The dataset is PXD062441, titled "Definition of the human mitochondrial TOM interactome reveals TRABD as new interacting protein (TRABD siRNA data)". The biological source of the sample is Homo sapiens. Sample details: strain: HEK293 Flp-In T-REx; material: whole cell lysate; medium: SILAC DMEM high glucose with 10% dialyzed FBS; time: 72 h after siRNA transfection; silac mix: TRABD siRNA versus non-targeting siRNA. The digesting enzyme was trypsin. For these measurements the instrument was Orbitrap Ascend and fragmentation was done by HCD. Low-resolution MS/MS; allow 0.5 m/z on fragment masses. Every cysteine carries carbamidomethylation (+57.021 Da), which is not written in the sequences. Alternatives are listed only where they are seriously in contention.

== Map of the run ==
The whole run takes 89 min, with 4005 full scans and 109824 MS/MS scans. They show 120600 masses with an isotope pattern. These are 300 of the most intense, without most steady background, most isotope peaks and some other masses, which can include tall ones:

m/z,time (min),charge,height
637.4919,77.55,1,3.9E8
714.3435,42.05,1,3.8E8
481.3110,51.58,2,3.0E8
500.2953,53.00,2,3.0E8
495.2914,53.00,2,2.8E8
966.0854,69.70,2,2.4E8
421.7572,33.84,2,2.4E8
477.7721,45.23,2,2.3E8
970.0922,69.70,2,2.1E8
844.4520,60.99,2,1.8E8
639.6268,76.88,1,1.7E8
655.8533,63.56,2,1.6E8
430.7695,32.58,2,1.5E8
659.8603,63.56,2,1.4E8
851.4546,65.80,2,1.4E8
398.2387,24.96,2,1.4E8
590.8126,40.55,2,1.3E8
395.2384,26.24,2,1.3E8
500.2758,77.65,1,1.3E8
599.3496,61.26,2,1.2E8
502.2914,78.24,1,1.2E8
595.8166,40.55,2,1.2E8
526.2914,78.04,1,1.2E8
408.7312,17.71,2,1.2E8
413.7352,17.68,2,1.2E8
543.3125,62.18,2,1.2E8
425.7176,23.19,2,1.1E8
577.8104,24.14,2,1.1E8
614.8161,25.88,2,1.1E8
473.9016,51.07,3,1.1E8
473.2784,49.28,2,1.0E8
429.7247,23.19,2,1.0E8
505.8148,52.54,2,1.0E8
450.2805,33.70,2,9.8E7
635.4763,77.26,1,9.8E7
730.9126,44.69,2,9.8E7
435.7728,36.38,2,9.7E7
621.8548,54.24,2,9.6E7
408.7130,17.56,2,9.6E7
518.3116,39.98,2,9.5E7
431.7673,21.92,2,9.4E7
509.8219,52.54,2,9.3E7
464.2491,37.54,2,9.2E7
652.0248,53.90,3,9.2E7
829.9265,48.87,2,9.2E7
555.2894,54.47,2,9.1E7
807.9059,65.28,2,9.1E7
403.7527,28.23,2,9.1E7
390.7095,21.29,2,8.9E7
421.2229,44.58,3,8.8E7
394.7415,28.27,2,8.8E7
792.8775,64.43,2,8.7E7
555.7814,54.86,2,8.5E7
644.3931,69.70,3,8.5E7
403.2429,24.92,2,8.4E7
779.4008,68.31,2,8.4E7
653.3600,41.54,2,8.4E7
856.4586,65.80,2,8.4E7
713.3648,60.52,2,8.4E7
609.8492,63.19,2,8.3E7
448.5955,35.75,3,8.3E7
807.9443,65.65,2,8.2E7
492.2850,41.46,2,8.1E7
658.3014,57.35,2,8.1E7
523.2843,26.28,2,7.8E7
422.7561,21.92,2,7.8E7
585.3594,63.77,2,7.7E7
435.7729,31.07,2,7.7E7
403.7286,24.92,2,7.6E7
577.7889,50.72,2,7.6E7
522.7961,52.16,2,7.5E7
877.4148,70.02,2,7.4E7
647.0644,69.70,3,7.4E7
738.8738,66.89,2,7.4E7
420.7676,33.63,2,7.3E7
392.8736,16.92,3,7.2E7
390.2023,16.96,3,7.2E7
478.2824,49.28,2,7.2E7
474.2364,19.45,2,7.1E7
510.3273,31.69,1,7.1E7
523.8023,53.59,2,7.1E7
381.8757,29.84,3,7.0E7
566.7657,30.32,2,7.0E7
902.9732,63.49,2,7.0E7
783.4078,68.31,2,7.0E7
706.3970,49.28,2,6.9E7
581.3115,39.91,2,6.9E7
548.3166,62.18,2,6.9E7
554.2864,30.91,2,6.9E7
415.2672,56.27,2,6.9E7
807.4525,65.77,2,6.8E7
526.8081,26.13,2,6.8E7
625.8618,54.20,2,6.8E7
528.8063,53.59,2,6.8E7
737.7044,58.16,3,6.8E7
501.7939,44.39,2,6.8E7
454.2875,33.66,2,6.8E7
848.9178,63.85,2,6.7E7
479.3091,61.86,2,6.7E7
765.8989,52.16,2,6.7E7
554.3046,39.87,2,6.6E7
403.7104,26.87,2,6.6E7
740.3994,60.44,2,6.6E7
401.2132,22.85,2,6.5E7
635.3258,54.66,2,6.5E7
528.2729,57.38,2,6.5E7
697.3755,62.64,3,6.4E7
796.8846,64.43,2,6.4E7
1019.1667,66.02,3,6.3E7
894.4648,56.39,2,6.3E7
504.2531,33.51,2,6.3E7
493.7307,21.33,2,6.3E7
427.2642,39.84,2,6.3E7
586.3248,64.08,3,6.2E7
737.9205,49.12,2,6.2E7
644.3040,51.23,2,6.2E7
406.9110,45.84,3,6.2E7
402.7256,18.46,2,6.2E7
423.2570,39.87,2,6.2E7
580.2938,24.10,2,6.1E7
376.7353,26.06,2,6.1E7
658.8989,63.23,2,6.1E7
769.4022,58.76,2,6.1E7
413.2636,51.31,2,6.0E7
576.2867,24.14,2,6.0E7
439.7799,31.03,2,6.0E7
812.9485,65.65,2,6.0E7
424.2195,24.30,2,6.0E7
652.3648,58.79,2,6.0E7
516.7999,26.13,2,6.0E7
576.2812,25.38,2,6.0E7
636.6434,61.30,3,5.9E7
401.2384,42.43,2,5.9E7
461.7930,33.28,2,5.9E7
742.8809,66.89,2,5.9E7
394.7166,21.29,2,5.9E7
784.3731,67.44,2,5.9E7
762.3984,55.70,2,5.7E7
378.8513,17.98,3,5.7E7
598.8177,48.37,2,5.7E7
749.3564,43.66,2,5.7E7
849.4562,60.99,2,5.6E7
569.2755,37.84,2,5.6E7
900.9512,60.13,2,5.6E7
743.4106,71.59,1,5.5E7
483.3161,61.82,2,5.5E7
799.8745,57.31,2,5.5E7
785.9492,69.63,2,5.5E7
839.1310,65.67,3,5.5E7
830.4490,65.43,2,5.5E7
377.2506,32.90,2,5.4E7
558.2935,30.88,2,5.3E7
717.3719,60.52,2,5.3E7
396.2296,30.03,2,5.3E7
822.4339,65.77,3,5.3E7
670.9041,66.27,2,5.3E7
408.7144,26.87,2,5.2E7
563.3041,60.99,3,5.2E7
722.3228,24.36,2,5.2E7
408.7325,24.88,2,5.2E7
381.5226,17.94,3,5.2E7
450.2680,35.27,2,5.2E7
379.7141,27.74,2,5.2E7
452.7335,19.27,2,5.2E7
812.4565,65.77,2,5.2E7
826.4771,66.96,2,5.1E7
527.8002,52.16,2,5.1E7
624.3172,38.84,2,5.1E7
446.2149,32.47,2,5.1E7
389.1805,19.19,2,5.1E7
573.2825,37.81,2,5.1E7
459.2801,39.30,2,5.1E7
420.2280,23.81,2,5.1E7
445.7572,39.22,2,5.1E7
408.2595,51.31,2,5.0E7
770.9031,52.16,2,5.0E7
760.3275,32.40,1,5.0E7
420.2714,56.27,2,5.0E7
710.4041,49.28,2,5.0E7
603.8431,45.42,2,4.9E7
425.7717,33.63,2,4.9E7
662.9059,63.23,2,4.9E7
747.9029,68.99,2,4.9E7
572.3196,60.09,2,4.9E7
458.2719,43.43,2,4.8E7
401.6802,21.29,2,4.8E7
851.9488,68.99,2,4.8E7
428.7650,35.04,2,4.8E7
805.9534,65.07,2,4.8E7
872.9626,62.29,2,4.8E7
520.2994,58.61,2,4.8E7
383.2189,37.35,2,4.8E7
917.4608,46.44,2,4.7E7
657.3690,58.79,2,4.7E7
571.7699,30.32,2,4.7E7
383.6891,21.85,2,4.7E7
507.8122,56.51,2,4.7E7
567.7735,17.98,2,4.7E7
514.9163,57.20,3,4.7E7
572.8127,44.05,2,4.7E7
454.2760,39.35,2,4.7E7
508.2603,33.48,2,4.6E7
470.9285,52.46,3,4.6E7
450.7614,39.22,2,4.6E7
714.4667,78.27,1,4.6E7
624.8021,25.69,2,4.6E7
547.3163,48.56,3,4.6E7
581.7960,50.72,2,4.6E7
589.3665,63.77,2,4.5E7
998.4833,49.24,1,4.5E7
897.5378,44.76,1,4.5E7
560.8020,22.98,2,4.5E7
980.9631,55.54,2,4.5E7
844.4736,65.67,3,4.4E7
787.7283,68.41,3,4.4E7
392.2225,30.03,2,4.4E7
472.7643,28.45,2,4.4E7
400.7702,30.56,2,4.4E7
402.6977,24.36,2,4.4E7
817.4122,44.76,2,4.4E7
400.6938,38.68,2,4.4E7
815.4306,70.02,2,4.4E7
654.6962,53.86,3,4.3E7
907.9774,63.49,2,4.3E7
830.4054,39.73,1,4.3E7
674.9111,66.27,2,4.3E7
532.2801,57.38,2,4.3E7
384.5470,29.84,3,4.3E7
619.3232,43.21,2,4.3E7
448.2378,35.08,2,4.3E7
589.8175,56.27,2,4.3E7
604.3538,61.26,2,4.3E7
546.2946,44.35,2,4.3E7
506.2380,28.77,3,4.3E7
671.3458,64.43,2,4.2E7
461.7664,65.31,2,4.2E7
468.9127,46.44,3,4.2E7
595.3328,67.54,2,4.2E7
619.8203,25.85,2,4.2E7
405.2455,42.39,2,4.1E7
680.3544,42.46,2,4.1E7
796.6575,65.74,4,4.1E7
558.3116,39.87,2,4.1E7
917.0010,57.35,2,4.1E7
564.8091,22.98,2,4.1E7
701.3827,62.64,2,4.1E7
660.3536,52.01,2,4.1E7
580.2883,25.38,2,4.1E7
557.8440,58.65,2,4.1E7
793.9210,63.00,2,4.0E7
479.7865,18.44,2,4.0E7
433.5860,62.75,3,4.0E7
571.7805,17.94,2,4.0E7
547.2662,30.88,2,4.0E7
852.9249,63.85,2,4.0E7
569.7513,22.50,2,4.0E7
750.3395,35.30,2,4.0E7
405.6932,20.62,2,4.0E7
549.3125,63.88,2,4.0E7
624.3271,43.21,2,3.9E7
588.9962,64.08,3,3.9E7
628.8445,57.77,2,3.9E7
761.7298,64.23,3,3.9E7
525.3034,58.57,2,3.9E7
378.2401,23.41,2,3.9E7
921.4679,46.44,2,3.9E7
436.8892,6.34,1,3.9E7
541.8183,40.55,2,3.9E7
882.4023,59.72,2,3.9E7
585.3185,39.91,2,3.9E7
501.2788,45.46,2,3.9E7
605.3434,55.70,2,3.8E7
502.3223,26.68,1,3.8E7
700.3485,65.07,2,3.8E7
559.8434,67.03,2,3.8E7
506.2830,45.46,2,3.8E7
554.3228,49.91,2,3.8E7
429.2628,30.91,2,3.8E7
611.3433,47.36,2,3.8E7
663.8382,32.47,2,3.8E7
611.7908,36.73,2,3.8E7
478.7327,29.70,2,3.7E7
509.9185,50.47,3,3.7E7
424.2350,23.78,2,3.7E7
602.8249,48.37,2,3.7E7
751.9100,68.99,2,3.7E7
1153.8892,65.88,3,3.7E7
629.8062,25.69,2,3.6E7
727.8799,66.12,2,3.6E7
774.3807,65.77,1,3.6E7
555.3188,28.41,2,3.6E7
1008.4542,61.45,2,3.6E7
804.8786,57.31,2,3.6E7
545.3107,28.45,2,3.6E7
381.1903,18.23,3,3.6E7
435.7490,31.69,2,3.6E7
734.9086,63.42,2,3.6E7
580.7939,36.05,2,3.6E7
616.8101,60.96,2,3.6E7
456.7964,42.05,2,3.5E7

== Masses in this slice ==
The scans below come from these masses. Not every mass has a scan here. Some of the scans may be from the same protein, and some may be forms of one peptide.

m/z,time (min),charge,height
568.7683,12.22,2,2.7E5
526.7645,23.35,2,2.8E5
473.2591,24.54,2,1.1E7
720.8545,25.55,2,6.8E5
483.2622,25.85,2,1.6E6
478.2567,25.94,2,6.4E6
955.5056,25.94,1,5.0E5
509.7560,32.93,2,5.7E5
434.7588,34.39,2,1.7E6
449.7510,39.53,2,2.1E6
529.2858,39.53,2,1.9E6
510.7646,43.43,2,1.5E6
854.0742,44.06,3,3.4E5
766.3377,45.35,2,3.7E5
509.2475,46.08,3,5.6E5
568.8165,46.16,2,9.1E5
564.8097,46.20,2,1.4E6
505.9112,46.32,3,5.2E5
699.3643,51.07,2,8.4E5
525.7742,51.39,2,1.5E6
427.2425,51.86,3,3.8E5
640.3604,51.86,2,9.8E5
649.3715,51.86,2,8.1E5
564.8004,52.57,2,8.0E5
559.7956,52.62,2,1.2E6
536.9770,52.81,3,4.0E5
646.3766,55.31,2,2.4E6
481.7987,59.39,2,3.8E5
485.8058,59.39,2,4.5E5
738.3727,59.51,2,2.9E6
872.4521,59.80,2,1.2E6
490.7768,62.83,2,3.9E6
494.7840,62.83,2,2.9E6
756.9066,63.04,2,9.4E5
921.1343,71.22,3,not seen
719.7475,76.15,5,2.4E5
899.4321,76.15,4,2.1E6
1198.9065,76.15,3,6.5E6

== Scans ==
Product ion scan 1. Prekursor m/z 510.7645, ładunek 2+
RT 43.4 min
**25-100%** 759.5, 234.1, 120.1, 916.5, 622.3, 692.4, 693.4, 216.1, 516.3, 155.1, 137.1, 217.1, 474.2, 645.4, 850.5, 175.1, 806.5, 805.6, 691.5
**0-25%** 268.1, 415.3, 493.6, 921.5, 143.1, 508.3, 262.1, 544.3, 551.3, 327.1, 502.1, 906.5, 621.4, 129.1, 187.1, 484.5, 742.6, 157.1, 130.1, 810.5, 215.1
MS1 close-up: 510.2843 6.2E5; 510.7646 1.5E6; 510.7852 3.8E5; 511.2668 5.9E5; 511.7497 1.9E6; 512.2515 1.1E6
Interpretation: NFNETFLK[Label:13C(6)15N(2)] (very strong, 99%)
Marked peaks:
120.1: imm. F
137.1: y1-H2O
155.1: y1
234.1: a2
262.1: b2
268.1: y2
415.3: y3
502.1: p-H2O^2+
516.3: y4
645.4: y5
759.5: y6
906.5: y7

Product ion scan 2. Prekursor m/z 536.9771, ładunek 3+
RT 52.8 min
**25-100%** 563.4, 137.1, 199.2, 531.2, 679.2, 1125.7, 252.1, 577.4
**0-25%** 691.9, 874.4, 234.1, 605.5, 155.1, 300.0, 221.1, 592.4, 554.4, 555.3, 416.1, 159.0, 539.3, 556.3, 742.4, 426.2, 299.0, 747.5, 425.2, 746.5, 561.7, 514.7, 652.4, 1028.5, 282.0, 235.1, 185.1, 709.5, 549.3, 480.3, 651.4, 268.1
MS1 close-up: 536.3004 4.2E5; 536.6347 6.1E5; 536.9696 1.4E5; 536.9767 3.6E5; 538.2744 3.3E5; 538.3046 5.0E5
Interpretation: LISGLPSLNHPVEPK[Label:13C(6)15N(2)] (very strong, 99%)
Marked peaks:
137.1: y1-H2O
155.1: y1
199.2: a2
234.1: y2-H2O
252.1: y2
480.3: y4
514.7: y9^2+
531.2: p-H2O^3+
554.4: y10-H2O^2+
563.4: y10^2+
577.4: y5
679.2: b13^2+
691.9: y13^2+
1028.5: y9
1125.7: y10

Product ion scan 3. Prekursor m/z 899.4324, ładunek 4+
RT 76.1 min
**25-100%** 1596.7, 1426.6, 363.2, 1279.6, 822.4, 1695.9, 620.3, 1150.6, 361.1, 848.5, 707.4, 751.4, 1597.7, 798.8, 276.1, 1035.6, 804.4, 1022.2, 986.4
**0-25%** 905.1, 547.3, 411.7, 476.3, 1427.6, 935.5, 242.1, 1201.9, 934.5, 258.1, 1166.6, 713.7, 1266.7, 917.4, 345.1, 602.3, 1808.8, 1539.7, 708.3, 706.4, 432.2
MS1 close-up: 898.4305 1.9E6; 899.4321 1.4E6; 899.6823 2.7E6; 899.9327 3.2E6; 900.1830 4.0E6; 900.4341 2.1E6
Interpretation: FQSSAVMALQEACEAYLVGLFEDTNLCAIHAK[Label:13C(6)15N(2)] (very strong, 99%)
Marked peaks:
258.1: b2-H2O
276.1: b2
345.1: b3-H2O or y3-H2O
363.2: y3 or b3
411.7: b8^2+
432.2: b4-H2O
476.3: y4
547.3: y5
602.3: b6-H2O
620.3: b6
707.4: y6
708.3: y6 13C
713.7: y12^2+
751.4: b7
798.8: y14^2+
804.4: b8-H2O
822.4: b8
848.5: y15^2+
905.1: y16^2+
917.4: b9-H2O or y8-NH3
934.5: y8
935.5: b9
986.4: y17^2+
1022.2: y18^2+
1035.6: y9
1150.6: y10
1166.6: y20^2+
1201.9: y21^2+
1266.7: y22^2+
1279.6: y11
1426.6: y12
1427.6: y12 13C
1539.7: y13
1596.7: y14
1597.7: y14 13C
1695.9: y15
1808.8: y16

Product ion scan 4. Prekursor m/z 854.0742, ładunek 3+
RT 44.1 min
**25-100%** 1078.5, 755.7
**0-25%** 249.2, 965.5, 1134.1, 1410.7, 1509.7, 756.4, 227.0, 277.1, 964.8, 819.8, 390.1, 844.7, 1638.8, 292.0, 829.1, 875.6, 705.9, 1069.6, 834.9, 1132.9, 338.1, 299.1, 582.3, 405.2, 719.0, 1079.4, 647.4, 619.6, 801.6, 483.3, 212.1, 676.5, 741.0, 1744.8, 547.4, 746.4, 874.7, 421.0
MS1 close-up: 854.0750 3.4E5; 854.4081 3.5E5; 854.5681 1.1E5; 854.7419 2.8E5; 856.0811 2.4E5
Interpretation: LYQPEYQEVSTEEQR[Label:13C(6)15N(4)]EEISGK[Label:13C(6)15N(2)] (very strong, 99%)
Marked peaks:
212.1: y2
249.2: a2
277.1: b2
299.1: y3
405.2: b3
547.4: y9^2+
705.9: y12^2+
746.4: y13-H2O^2+
755.7: y13^2+
756.4: y19-NH3^3+ or y19-H2O^3+
819.8: y14^2+
965.5: y16^2+
1069.6: y18-H2O^2+
1078.5: y18^2+
1410.7: y12
1509.7: y13
1638.8: y14

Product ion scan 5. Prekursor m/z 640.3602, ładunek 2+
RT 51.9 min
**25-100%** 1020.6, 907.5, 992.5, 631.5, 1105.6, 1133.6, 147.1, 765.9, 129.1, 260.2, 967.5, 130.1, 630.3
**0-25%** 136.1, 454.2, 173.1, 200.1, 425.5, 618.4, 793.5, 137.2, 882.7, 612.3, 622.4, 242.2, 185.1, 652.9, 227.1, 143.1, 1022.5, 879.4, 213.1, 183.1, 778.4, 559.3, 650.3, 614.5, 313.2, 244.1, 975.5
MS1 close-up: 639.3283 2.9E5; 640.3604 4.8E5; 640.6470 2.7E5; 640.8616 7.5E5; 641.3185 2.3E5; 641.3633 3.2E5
Interpretation: RTPFGAYGGLLK (very strong, 99%)
Marked peaks:
129.1: a1
136.1: imm. Y
147.1: y1
242.2: y2-H2O
260.2: y2
559.3: b5
612.3: b6-H2O
630.3: b6
631.5: p-H2O^2+
650.3: y6
778.4: y8
793.5: b7
879.4: a9
907.5: b9
1020.6: b10
1022.5: y10
1105.6: a11 or y11-H2O
1133.6: b11

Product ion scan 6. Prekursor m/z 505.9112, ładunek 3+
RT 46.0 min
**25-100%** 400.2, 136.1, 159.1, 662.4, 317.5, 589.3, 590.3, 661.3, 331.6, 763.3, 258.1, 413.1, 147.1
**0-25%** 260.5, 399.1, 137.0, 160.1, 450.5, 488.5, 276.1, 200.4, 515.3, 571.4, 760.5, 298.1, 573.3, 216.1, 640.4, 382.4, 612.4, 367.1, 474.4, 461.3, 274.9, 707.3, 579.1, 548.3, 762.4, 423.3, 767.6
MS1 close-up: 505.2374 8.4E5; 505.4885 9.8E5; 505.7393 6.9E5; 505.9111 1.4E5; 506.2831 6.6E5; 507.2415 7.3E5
Interpretation: FPEHELTFDPQR (very strong, 99%)
Marked peaks:
331.6: y5^2+
382.4: y6^2+
400.2: y3
515.3: y4
612.4: a5
640.4: b5
662.4: y5
763.3: y6

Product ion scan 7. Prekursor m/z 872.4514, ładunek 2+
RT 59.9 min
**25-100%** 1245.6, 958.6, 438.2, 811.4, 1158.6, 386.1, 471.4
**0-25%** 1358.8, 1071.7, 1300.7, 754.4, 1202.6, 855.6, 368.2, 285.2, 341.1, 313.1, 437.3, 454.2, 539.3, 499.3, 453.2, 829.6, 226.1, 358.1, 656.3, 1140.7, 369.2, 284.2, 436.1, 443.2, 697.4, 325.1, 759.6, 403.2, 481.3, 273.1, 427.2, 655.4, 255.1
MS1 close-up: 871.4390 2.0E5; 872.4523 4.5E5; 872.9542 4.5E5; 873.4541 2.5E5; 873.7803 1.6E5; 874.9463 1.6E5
Interpretation: LGNTISSLFGGGTTPDAK[Label:13C(6)15N(2)] (very strong, 99%)
Marked peaks:
226.1: y2
285.2: b3
341.1: y3
368.2: b4-H2O
386.1: b4
438.2: y4
481.3: b5-H2O
499.3: b5
539.3: y5
655.4: b7-H2O
656.3: b7-NH3
697.4: y7
754.4: y8
811.4: y9
958.6: y10
1071.7: y11
1158.6: y12
1245.6: y13
1358.8: y14

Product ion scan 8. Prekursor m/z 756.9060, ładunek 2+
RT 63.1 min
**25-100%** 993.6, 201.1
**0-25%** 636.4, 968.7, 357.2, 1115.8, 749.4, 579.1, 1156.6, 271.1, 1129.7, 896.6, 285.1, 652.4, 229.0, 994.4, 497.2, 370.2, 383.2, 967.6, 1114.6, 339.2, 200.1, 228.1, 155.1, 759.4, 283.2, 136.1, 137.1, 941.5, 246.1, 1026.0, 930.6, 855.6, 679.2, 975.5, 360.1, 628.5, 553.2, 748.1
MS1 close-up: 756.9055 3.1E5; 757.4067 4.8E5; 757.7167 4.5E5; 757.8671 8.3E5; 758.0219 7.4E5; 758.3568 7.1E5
Interpretation: DIQYPFLGPVPTR[Label:13C(6)15N(4)] (very strong, 99%)
Marked peaks:
136.1: imm. Y
201.1: a2
229.0: b2
339.2: b3-H2O
357.2: b3
383.2: y3
497.2: y9^2+
579.1: y10^2+ or y5
636.4: y6
748.1: p-H2O^2+
749.4: y7
896.6: y8
975.5: y9-H2O
993.6: y9
994.4: y9 13C
1156.6: y10

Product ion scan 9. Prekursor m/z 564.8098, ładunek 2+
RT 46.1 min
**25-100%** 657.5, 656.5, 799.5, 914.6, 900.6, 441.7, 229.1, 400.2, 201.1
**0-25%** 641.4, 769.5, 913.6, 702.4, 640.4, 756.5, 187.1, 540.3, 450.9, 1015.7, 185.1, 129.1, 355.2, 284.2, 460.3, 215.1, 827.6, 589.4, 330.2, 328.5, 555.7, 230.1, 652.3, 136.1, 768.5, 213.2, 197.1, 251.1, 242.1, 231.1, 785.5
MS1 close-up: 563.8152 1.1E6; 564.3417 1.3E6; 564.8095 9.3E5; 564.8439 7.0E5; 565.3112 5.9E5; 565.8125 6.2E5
Interpretation: VETPLEEAIK (very strong, 99%)
Marked peaks:
129.1: y1-H2O
201.1: a2
229.1: b2
242.1: y2-H2O
330.2: b3
400.2: y7^2+
450.9: y8^2+
460.3: y4
540.3: b5
555.7: p-H2O^2+
589.4: y5
641.4: a6
652.3: b6-NH3
702.4: y6
799.5: y7
900.6: y8

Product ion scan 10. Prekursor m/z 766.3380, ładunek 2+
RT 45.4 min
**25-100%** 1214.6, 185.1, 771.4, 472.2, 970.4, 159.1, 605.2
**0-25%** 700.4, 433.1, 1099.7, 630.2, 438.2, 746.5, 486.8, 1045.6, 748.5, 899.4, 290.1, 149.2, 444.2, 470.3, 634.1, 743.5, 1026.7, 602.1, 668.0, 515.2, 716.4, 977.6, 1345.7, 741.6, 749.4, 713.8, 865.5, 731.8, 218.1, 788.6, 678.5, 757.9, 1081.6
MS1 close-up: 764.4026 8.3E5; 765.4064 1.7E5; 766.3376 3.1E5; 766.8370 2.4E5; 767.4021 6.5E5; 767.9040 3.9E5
Interpretation: WMDEAQALDTADR[Label:13C(6)15N(4)] (very strong, 99%)
Marked peaks:
185.1: y1
290.1: a2
433.1: b3
472.2: y4
605.2: a5
700.4: y6
771.4: y7
899.4: y8
970.4: y9
1081.6: y10-H2O
1099.7: y10
1214.6: y11
1345.7: y12

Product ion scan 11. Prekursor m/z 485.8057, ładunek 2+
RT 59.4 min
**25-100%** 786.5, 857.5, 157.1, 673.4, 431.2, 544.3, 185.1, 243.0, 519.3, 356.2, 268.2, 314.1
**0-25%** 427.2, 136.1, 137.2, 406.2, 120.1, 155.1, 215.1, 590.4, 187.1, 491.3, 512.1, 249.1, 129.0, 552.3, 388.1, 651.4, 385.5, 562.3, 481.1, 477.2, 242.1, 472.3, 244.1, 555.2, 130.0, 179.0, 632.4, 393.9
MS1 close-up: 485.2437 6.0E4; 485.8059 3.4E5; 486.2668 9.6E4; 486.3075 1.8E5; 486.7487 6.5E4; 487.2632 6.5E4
Interpretation: IAIEIYLK[Label:13C(6)15N(2)] (very strong, 99%)
Marked peaks:
136.1: imm. Y
155.1: y1
157.1: a2
185.1: b2
268.2: y2
393.9: y6^2+
427.2: b4
431.2: y3
544.3: y4
673.4: y5
786.5: y6
857.5: y7

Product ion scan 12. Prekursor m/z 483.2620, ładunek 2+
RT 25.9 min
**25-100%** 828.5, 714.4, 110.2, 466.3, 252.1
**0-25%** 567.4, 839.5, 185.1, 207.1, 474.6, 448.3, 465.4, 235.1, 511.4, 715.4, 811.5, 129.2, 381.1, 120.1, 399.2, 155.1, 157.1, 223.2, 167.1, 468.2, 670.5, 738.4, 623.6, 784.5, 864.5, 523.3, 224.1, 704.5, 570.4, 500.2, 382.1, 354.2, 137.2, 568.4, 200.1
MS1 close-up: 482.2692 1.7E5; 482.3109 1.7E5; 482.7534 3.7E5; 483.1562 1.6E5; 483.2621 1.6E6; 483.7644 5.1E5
Interpretation: HNFTPLAR[Label:13C(6)15N(4)] (very strong, 99%)
Marked peaks:
120.1: imm. F
167.1: y1-H2O
185.1: y1
235.1: b2-NH3
252.1: b2
381.1: b3-H2O
399.2: b3
448.3: y4-H2O
466.3: y4
474.6: p-H2O^2+
500.2: b4
567.4: y5
568.4: y5 13C
714.4: y6
715.4: y6 13C
811.5: y7-NH3
828.5: y7

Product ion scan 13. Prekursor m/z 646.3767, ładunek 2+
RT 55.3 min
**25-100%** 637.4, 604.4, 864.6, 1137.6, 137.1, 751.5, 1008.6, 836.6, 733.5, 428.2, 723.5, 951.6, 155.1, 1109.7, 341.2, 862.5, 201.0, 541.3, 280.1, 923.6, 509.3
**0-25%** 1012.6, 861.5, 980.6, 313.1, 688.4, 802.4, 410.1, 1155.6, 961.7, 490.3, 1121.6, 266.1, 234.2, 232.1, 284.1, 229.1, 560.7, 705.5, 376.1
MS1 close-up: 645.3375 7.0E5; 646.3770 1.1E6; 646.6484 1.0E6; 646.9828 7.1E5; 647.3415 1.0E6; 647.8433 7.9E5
Interpretation: R[Label:13C(6)15N(4)]LPLNFLSGEK[Label:13C(6)15N(2)] (very strong, 99%)
Marked peaks:
137.1: y1-H2O
155.1: y1
266.1: y2-H2O
280.1: b2
284.1: y2
341.2: y3
428.2: y4
490.3: b4
541.3: y5
604.4: b5
637.4: p-H2O^2+
688.4: y6
733.5: b6-H2O
751.5: b6
802.4: y7
864.6: b7
923.6: a8
951.6: b8
980.6: a9
1008.6: b9
1012.6: y9
1137.6: b10

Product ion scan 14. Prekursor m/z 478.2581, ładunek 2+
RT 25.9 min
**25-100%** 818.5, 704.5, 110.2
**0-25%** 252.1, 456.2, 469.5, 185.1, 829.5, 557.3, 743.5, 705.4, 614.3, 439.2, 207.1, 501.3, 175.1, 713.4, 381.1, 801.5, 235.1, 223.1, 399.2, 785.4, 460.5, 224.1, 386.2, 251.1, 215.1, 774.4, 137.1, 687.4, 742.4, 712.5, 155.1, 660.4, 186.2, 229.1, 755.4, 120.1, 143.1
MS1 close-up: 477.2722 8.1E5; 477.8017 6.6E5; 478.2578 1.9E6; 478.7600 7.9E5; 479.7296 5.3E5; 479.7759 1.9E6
Against scan 12, this peptide measures about 10.01 Da lighter. Shared peaks include scan 12's b2 and b3. Shifted by that mass: that scan's y1 to 175.1, y4 to 456.2, y5 to 557.3, y6 to 704.5, y7 to 818.5.
Interpretation: HNFTPLAR (very strong, 99%)
Marked peaks:
120.1: imm. F
175.1: y1
229.1: y2-NH3
235.1: b2-NH3
252.1: b2
381.1: b3-H2O
399.2: b3
439.2: y4-NH3
456.2: y4
469.5: p-H2O^2+
557.3: y5
687.4: y6-NH3
704.5: y6
705.4: y6 13C
801.5: y7-NH3
818.5: y7

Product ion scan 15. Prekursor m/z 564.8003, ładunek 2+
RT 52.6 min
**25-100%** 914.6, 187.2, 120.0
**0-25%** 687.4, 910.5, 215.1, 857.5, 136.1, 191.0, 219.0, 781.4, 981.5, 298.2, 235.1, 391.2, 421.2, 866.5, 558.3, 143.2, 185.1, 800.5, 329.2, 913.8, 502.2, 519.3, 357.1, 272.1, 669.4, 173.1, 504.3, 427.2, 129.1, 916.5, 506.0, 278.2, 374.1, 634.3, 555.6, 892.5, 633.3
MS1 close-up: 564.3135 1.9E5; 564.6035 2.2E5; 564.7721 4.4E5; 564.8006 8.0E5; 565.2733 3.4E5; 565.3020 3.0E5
Interpretation: TLGGLEMELR[Label:13C(6)15N(4)] (very strong, 99%)
Marked peaks:
185.1: y1
187.2: a2
215.1: b2
272.1: b3
298.2: y2
329.2: b4
427.2: y3
558.3: y4
669.4: y5-H2O
687.4: y5
800.5: y6
857.5: y7
914.6: y8
916.5: a9

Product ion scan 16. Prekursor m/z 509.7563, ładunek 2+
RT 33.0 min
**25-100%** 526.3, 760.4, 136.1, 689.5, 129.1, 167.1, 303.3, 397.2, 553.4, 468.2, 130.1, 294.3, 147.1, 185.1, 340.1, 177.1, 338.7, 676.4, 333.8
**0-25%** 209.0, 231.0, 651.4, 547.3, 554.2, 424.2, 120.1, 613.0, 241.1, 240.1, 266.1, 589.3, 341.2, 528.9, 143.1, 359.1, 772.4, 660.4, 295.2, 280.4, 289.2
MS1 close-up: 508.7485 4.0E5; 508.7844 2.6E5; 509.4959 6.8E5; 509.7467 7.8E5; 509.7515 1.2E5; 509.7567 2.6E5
Interpretation: EEAYELVR[Label:13C(6)15N(4)] (very strong, 99%)
Marked peaks:
136.1: imm. Y
167.1: y1-H2O
185.1: y1
231.0: a2
241.1: b2-H2O
397.2: y3
526.3: y4
689.5: y5
760.4: y6

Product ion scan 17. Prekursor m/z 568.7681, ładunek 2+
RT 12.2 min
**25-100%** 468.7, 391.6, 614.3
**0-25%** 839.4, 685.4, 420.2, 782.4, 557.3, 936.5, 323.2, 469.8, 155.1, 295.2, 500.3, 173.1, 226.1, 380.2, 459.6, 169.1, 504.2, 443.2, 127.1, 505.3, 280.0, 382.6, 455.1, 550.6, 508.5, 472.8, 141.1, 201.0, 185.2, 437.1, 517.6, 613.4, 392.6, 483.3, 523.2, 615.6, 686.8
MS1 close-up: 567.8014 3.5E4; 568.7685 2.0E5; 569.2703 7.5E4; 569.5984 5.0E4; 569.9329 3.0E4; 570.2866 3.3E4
Interpretation: EAPGPAGGGGGGSR[Label:13C(6)15N(4)] (very strong, 99%)
Marked peaks:
173.1: a2
280.0: b3-H2O
391.6: y10^2+
420.2: y11^2+
443.2: y5
468.7: y12^2+
500.3: y6
504.2: y13^2+
523.2: b6
557.3: y7
614.3: y8
685.4: y9
782.4: y10
839.4: y11
936.5: y12

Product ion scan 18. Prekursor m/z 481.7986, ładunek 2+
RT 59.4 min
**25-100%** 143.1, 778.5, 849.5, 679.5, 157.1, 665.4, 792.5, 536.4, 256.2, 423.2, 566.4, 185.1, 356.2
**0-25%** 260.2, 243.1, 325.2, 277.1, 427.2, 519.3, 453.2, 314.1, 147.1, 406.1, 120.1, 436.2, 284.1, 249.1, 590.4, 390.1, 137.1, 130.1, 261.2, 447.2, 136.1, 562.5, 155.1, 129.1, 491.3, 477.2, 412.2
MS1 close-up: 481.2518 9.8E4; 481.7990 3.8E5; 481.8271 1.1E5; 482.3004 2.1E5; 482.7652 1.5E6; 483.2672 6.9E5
Against scan 11, the neutral mass is about 8.01 Da lighter. Shared peaks include that scan's b2 and b4. Shifted by that mass: scan 11's y1 to 147.1, y2 to 260.2, y3 to 423.2, y4 to 536.4, y5 to 665.4.
Interpretation: IAIEIYLK (very strong, 99%)
Marked peaks:
129.1: y1-H2O
130.1: y1-NH3
136.1: imm. Y
147.1: y1
157.1: a2
185.1: b2
243.1: y2-NH3
260.2: y2
406.1: y3-NH3
423.2: y3
427.2: b4
519.3: y4-NH3
536.4: y4
665.4: y5
778.5: y6
849.5: y7

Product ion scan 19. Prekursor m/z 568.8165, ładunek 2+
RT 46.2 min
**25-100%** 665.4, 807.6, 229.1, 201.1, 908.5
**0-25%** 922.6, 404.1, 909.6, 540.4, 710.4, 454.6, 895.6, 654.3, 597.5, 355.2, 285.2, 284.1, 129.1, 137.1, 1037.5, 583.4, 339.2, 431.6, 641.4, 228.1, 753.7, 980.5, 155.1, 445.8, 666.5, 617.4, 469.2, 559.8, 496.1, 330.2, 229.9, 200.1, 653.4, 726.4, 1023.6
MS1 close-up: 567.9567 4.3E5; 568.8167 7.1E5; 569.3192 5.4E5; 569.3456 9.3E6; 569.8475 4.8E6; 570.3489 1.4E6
Compared with scan 9, this peptide measures about 8.01 Da heavier. Shared peaks include that scan's b2, b3 and b5. Shifted by that mass, divided by the ion's charge: scan 9's y5 to 597.5, y6 to 710.4, y7 to 807.6, y7^2+ to 404.1, y8 to 908.5.
Interpretation: VETPLEEAIK[Label:13C(6)15N(2)] (very strong, 99%)
Marked peaks:
137.1: y1-H2O
155.1: y1
201.1: a2
229.1: b2
330.2: b3
339.2: y3
404.1: y7^2+
445.8: y8-H2O^2+
454.6: y8^2+
540.4: b5
559.8: p-H2O^2+
597.5: y5
641.4: a6
710.4: y6
807.6: y7
908.5: y8
1037.5: y9

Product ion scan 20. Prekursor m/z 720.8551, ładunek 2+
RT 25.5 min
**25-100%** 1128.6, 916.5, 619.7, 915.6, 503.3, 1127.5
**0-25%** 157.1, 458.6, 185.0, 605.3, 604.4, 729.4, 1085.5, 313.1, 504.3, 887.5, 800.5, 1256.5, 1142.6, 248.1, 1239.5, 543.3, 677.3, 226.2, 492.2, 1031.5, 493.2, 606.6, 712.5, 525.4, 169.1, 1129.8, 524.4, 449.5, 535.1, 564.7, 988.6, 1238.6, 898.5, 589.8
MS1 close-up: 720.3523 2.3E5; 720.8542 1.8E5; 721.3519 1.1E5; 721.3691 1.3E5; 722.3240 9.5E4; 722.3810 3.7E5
Interpretation: AINGPTSASGDDISK[Label:13C(6)15N(2)] (very strong, 99%)
Marked peaks:
157.1: a2
185.0: b2
543.3: y11^2+
619.7: y13-H2O^2+
729.4: y7
800.5: y8
887.5: y9
988.6: y10
1085.5: y11
1142.6: y12
1238.6: y13-H2O
1239.5: y13-NH3
1256.5: y13

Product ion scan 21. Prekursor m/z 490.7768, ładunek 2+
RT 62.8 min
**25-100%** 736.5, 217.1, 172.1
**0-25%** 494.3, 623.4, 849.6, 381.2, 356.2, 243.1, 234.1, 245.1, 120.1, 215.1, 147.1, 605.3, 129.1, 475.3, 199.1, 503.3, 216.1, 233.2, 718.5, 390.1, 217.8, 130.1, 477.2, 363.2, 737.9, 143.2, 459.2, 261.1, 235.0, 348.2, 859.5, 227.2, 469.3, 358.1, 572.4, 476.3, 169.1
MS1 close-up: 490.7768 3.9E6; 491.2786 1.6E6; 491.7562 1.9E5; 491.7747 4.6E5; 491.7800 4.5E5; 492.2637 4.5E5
Interpretation: MILELFSK (very strong, 99%)
Marked peaks:
120.1: imm. F
129.1: y1-H2O
147.1: y1
217.1: a2
227.2: b2-H2O
234.1: y2
245.1: b2
363.2: y3-H2O
381.2: y3
469.3: b4-H2O
477.2: y4-NH3
494.3: y4
605.3: y5-H2O
623.4: y5
718.5: y6-H2O
736.5: y6
849.6: y7

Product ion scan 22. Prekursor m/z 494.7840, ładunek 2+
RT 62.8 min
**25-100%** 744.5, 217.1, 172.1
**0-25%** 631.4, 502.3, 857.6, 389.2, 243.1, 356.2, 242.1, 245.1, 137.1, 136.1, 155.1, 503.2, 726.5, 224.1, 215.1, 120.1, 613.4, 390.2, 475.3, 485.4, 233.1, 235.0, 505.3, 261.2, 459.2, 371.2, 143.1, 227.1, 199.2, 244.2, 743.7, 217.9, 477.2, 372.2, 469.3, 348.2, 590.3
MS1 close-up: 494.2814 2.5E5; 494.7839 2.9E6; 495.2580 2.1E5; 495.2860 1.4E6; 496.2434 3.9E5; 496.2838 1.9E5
Relative to scan 21, this peptide measures about 8.01 Da heavier. The peaks in common include scan 21's b2. Moved by the same mass: scan 21's y1 to 155.1, y2 to 242.1, y3 to 389.2, y4 to 502.3, y5 to 631.4.
Interpretation: MILELFSK[Label:13C(6)15N(2)] (very strong, 99%)
Marked peaks:
120.1: imm. F
137.1: y1-H2O
155.1: y1
217.1: a2
224.1: y2-H2O
227.1: b2-H2O
242.1: y2
243.1: y4-H2O^2+ or y4-NH3^2+
245.1: b2
371.2: y3-H2O
389.2: y3
390.2: y3 13C
469.3: b4-H2O
485.4: y4-NH3
502.3: y4
503.2: y4 13C
613.4: y5-H2O
631.4: y5
726.5: y6-H2O
744.5: y6
857.6: y7

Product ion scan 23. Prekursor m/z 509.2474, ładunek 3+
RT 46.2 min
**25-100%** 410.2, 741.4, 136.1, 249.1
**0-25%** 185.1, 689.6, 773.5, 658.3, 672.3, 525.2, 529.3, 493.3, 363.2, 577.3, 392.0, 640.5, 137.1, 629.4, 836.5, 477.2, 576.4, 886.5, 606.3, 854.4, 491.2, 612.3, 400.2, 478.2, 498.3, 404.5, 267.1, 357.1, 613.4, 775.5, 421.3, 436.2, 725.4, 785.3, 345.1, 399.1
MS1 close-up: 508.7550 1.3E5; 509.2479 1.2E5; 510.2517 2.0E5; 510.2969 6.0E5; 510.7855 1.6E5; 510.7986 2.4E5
Compared with scan 6, this peptide measures about 10.01 Da heavier. Shifted by that mass: that scan's y3 to 410.2, y4 to 525.2, y5 to 672.3, y6 to 773.5.
Interpretation: FPEHELTFDPQR[Label:13C(6)15N(4)] (very strong, 99%)
Marked peaks:
185.1: y1
410.2: y3
525.2: y4
577.3: y9^2+
612.3: a5
672.3: y5
773.5: y6
854.4: b7
886.5: y7

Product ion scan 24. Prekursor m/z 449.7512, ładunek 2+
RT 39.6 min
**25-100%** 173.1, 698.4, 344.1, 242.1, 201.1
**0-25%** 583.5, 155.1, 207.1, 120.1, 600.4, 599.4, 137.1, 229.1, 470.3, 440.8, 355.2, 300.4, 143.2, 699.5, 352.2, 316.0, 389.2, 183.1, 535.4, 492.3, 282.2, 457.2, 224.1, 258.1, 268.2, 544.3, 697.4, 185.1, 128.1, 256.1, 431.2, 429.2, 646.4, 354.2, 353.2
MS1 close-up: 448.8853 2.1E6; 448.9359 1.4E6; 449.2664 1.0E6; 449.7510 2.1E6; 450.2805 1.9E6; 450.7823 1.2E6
Interpretation: SLDLDISK[Label:13C(6)15N(2)] (very strong, 99%)
Marked peaks:
137.1: y1-H2O
155.1: y1
173.1: a2
183.1: b2-H2O
201.1: b2
224.1: y2-H2O
242.1: y2
316.0: b3
355.2: y3
429.2: b4
440.8: p-H2O^2+
470.3: y4
544.3: b5
583.5: y5
698.4: y6
699.5: y6 13C

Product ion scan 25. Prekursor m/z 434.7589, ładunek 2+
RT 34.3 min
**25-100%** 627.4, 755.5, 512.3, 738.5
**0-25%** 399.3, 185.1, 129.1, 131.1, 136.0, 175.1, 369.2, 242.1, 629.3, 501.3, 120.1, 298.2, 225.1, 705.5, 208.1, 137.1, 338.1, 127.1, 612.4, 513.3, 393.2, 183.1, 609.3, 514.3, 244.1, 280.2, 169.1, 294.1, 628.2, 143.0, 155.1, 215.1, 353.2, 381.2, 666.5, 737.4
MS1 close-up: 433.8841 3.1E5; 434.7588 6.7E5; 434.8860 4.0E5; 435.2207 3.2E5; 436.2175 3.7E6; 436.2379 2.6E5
Interpretation: LQDLTLR[Label:13C(6)15N(4)] (very strong, 99%)
Marked peaks:
185.1: y1
225.1: b2-NH3
242.1: b2
280.2: y2-H2O
298.2: y2
369.2: y6-H2O^2+
381.2: y3-H2O
399.3: y3
512.3: y4
513.3: y4 13C
609.3: y5-H2O
627.4: y5
628.2: y5 13C
666.5: b6-H2O
737.4: y6-H2O
755.5: y6

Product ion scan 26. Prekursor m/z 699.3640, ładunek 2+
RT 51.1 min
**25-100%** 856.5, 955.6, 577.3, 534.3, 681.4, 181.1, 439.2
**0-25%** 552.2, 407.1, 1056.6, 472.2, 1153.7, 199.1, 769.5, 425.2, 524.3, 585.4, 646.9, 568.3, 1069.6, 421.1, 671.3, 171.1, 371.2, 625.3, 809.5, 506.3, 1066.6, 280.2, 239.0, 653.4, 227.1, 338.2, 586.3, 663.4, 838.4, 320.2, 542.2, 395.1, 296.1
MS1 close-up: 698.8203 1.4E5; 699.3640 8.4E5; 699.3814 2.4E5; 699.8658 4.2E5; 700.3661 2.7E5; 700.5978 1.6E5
Interpretation: EDPTVSALLTSEK[Label:13C(6)15N(2)] (very strong, 99%)
Marked peaks:
227.1: b2-H2O
371.2: y3
425.2: b4-H2O
472.2: y4
524.3: b5-H2O
542.2: b5
568.3: y5-NH3 or y11-H2O^2+
577.3: y11^2+
585.4: y5
586.3: y5 13C
681.4: y6-NH3
769.5: y7
838.4: y8-H2O
856.5: y8
955.6: y9
1056.6: y10
1153.7: y11

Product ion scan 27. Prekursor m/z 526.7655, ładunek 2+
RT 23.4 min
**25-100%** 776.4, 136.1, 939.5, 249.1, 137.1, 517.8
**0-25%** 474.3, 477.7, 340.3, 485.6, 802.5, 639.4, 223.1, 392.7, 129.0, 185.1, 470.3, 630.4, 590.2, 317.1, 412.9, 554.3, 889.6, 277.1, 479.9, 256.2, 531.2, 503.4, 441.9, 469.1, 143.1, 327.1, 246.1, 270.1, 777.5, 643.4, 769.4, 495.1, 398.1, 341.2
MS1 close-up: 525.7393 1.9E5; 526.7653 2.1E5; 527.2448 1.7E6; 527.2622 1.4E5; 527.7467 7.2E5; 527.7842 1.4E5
Interpretation: IYGESADAVK (very strong, 99%)
Marked peaks:
129.0: y1-H2O
136.1: imm. Y
246.1: y2
249.1: a2
277.1: b2
317.1: y3
470.3: y9^2+
503.4: y5
517.8: p-H2O^2+
590.2: y6
776.4: y8
777.5: y8 13C
939.5: y9

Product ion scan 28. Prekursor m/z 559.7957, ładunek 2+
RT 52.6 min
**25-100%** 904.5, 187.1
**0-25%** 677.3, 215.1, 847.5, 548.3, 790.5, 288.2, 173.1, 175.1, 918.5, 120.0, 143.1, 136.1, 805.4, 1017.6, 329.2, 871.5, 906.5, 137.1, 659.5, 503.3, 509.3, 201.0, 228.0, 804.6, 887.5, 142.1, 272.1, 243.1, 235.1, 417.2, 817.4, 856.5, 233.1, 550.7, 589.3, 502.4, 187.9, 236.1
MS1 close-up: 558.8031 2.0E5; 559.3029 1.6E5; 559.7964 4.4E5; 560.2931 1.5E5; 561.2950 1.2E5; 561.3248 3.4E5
Relative to scan 15, the neutral mass is about 10.01 Da lighter. The peaks in common include scan 15's b2 and b4. Shifted by that mass: scan 15's y1 to 175.1, y2 to 288.2, y3 to 417.2, y4 to 548.3, y5 to 677.3.
Interpretation: TLGGLEMELR (very strong, 99%)
Marked peaks:
175.1: y1
187.1: a2
215.1: b2
288.2: y2
329.2: b4
417.2: y3
548.3: y4
659.5: y5-H2O
677.3: y5
790.5: y6
847.5: y7
904.5: y8
1017.6: y9

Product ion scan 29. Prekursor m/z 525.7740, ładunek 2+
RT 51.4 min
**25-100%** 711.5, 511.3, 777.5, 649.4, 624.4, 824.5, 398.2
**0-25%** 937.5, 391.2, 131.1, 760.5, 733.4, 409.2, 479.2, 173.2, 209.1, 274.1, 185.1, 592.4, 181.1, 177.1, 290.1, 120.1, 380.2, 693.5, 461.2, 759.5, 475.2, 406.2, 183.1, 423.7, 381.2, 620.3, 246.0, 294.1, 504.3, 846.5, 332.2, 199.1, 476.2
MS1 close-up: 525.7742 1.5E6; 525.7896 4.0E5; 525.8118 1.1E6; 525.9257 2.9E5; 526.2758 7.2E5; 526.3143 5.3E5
Interpretation: LCQGLFFR[Label:13C(6)15N(4)] (very strong, 99%)
Marked peaks:
120.1: imm. F
185.1: y1
246.0: a2
274.1: b2
332.2: y2
461.2: y3-H2O
479.2: y3
592.4: y4
649.4: y5
759.5: y6-H2O
760.5: y6-NH3
777.5: y6
937.5: y7

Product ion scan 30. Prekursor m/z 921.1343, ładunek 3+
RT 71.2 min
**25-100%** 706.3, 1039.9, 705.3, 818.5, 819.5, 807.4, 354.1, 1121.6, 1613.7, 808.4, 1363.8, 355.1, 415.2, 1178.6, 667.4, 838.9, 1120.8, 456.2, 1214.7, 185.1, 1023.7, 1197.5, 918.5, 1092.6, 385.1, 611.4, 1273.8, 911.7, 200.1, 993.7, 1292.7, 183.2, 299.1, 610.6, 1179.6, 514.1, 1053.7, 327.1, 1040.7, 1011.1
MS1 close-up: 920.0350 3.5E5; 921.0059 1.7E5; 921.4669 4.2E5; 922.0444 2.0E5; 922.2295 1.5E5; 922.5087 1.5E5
Interpretation: VSPETVDSVIMGNVLQSSSDAIYLAR[Label:13C(6)15N(4)] (weak, 60%)
Marked peaks:
185.1: y1
667.4: y12^2+
918.5: y8
1023.7: b20^2+
1092.6: y10
1197.5: b23^2+

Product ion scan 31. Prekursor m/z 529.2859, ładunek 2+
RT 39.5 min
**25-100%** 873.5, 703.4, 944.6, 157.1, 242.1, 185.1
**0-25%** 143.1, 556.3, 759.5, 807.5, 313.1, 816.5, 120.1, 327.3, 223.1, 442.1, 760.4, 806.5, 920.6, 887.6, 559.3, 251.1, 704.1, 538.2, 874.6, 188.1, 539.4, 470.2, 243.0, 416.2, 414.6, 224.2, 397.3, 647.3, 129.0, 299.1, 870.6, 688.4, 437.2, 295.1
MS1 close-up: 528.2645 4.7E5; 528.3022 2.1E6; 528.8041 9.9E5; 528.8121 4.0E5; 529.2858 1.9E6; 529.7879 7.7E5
Interpretation: LAGLFNEQR[Label:13C(6)15N(4)] (very strong, 99%)
Marked peaks:
120.1: imm. F
157.1: a2
185.1: y1 or b2
242.1: b3
295.1: y2-H2O
313.1: y2
327.3: a4
437.2: y7^2+
442.1: y3
538.2: y4-H2O
556.3: y4
703.4: y5
816.5: y6
873.5: y7
874.6: y7 13C
944.6: y8

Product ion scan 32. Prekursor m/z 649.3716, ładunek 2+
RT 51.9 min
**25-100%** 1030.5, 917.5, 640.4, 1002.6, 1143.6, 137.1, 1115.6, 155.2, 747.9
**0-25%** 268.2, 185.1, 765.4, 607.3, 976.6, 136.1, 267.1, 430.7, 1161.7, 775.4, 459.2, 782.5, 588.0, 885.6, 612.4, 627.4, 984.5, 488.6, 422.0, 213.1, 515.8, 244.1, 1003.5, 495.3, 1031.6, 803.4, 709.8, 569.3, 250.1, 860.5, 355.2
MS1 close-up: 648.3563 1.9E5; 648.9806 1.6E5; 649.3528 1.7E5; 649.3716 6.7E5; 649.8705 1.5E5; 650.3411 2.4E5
Interpretation: R[Label:13C(6)15N(4)]TPFGAYGGLLK[Label:13C(6)15N(2)] (very strong, 99%)
Marked peaks:
136.1: imm. Y
137.1: y1-H2O
155.2: y1
250.1: b2-H2O
268.2: b2 or y2
459.2: b9^2+
495.3: y5
515.8: y10^2+ or b10^2+
569.3: b5
775.4: a7
803.4: b7
860.5: b8
917.5: b9
1002.6: a10
1030.5: y10
1031.6: y10 13C
1115.6: a11
1143.6: b11

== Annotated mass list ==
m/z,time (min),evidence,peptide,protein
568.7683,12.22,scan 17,EAPGPAGGGGGGSR[Label:13C(6)15N(4)],TRIR
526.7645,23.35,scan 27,IYGESADAVK,FXR1
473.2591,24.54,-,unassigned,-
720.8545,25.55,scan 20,AINGPTSASGDDISK[Label:13C(6)15N(2)],FXR1
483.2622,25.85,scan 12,HNFTPLAR[Label:13C(6)15N(4)],ACAA2
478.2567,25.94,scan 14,HNFTPLAR,ACAA2
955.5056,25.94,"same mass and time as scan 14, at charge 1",HNFTPLAR,ACAA2
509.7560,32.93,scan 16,EEAYELVR[Label:13C(6)15N(4)],NAA15
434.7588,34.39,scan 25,LQDLTLR[Label:13C(6)15N(4)],HYOU1 (or a close relative)
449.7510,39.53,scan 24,SLDLDISK[Label:13C(6)15N(2)],ACAA2
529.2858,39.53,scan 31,LAGLFNEQR[Label:13C(6)15N(4)],HYOU1
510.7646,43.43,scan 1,NFNETFLK[Label:13C(6)15N(2)],NAA15
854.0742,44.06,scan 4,LYQPEYQEVSTEEQR[Label:13C(6)15N(4)]EEISGK[Label:13C(6)15N(2)],HYOU1
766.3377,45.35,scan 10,WMDEAQALDTADR[Label:13C(6)15N(4)],NAA15
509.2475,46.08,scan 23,FPEHELTFDPQR[Label:13C(6)15N(4)],HYOU1
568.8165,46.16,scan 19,VETPLEEAIK[Label:13C(6)15N(2)],NAA15
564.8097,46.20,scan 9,VETPLEEAIK,NAA15
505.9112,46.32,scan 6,FPEHELTFDPQR,HYOU1
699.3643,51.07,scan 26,EDPTVSALLTSEK[Label:13C(6)15N(2)],GSTO1
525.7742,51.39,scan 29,LCQGLFFR[Label:13C(6)15N(4)],HYOU1
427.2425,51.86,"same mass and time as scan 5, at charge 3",RTPFGAYGGLLK,ACAA2
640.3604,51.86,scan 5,RTPFGAYGGLLK,ACAA2
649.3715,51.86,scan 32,R[Label:13C(6)15N(4)]TPFGAYGGLLK[Label:13C(6)15N(2)],ACAA2
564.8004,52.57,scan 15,TLGGLEMELR[Label:13C(6)15N(4)],HYOU1
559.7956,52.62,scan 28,TLGGLEMELR,HYOU1
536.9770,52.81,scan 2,LISGLPSLNHPVEPK[Label:13C(6)15N(2)],NAA25
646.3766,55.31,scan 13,R[Label:13C(6)15N(4)]LPLNFLSGEK[Label:13C(6)15N(2)],NAA15
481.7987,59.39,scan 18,IAIEIYLK,NAA15
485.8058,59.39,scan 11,IAIEIYLK[Label:13C(6)15N(2)],NAA15
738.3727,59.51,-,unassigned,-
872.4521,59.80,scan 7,LGNTISSLFGGGTTPDAK[Label:13C(6)15N(2)],HYOU1
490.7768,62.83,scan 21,MILELFSK,GSTO1
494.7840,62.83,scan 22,MILELFSK[Label:13C(6)15N(2)],GSTO1
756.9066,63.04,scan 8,DIQYPFLGPVPTR[Label:13C(6)15N(4)],NAA25
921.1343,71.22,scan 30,VSPETVDSVIMGNVLQSSSDAIYLAR[Label:13C(6)15N(4)] (uncertain),"ACAA2, if the peptide is right"
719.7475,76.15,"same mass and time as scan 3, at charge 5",FQSSAVMALQEACEAYLVGLFEDTNLCAIHAK[Label:13C(6)15N(2)],H3C1
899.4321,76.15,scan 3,FQSSAVMALQEACEAYLVGLFEDTNLCAIHAK[Label:13C(6)15N(2)],H3C1
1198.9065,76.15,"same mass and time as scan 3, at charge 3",FQSSAVMALQEACEAYLVGLFEDTNLCAIHAK[Label:13C(6)15N(2)],H3C1

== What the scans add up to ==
- Scans 1, 9, 10, 11, 13, 16, 18 and 19: 6 peptides of N-alpha-acetyltransferase 15, NatA auxiliary subunit (NAA15, Q9BXJ9). These scans cover residues 63-70, 295-305, 430-442, 560-567, 650-659 and 749-756 of its 866 residues.
- Scans 2 and 8: 2 peptides of N-alpha-acetyltransferase 25, NatB auxiliary subunit (NAA25, Q14CX7). These scans cover residues 696-710 and 748-760 of its 972 residues.
- Scans 4, 6, 7, 15, 23, 25, 28, 29 and 31: 7 peptides of Hypoxia up-regulated protein 1 (HYOU1, Q9Y4L1). These scans cover residues 120-131, 269-278, 283-291, 577-594, 723-729, 754-774 and 804-811 of its 999 residues. 1 of the peptides could also come from a close relative.
- Scans 5, 12, 14, 24 and 32: 3 peptides of 3-ketoacyl-CoA thiolase, mitochondrial (ACAA2, P42765). These scans cover residues 14-25, 271-278 and 333-340 of its 397 residues. Scan 30 may belong here too.
- Scans 20 and 27: 2 peptides of RNA-binding protein FXR1 (FXR1, P51114). These scans cover residues 264-273 and 579-593 of its 621 residues.
- Scans 21, 22 and 26: 2 peptides of Glutathione S-transferase omega-1 (GSTO1, P78417). These scans cover residues 115-122 and 208-220 of its 241 residues.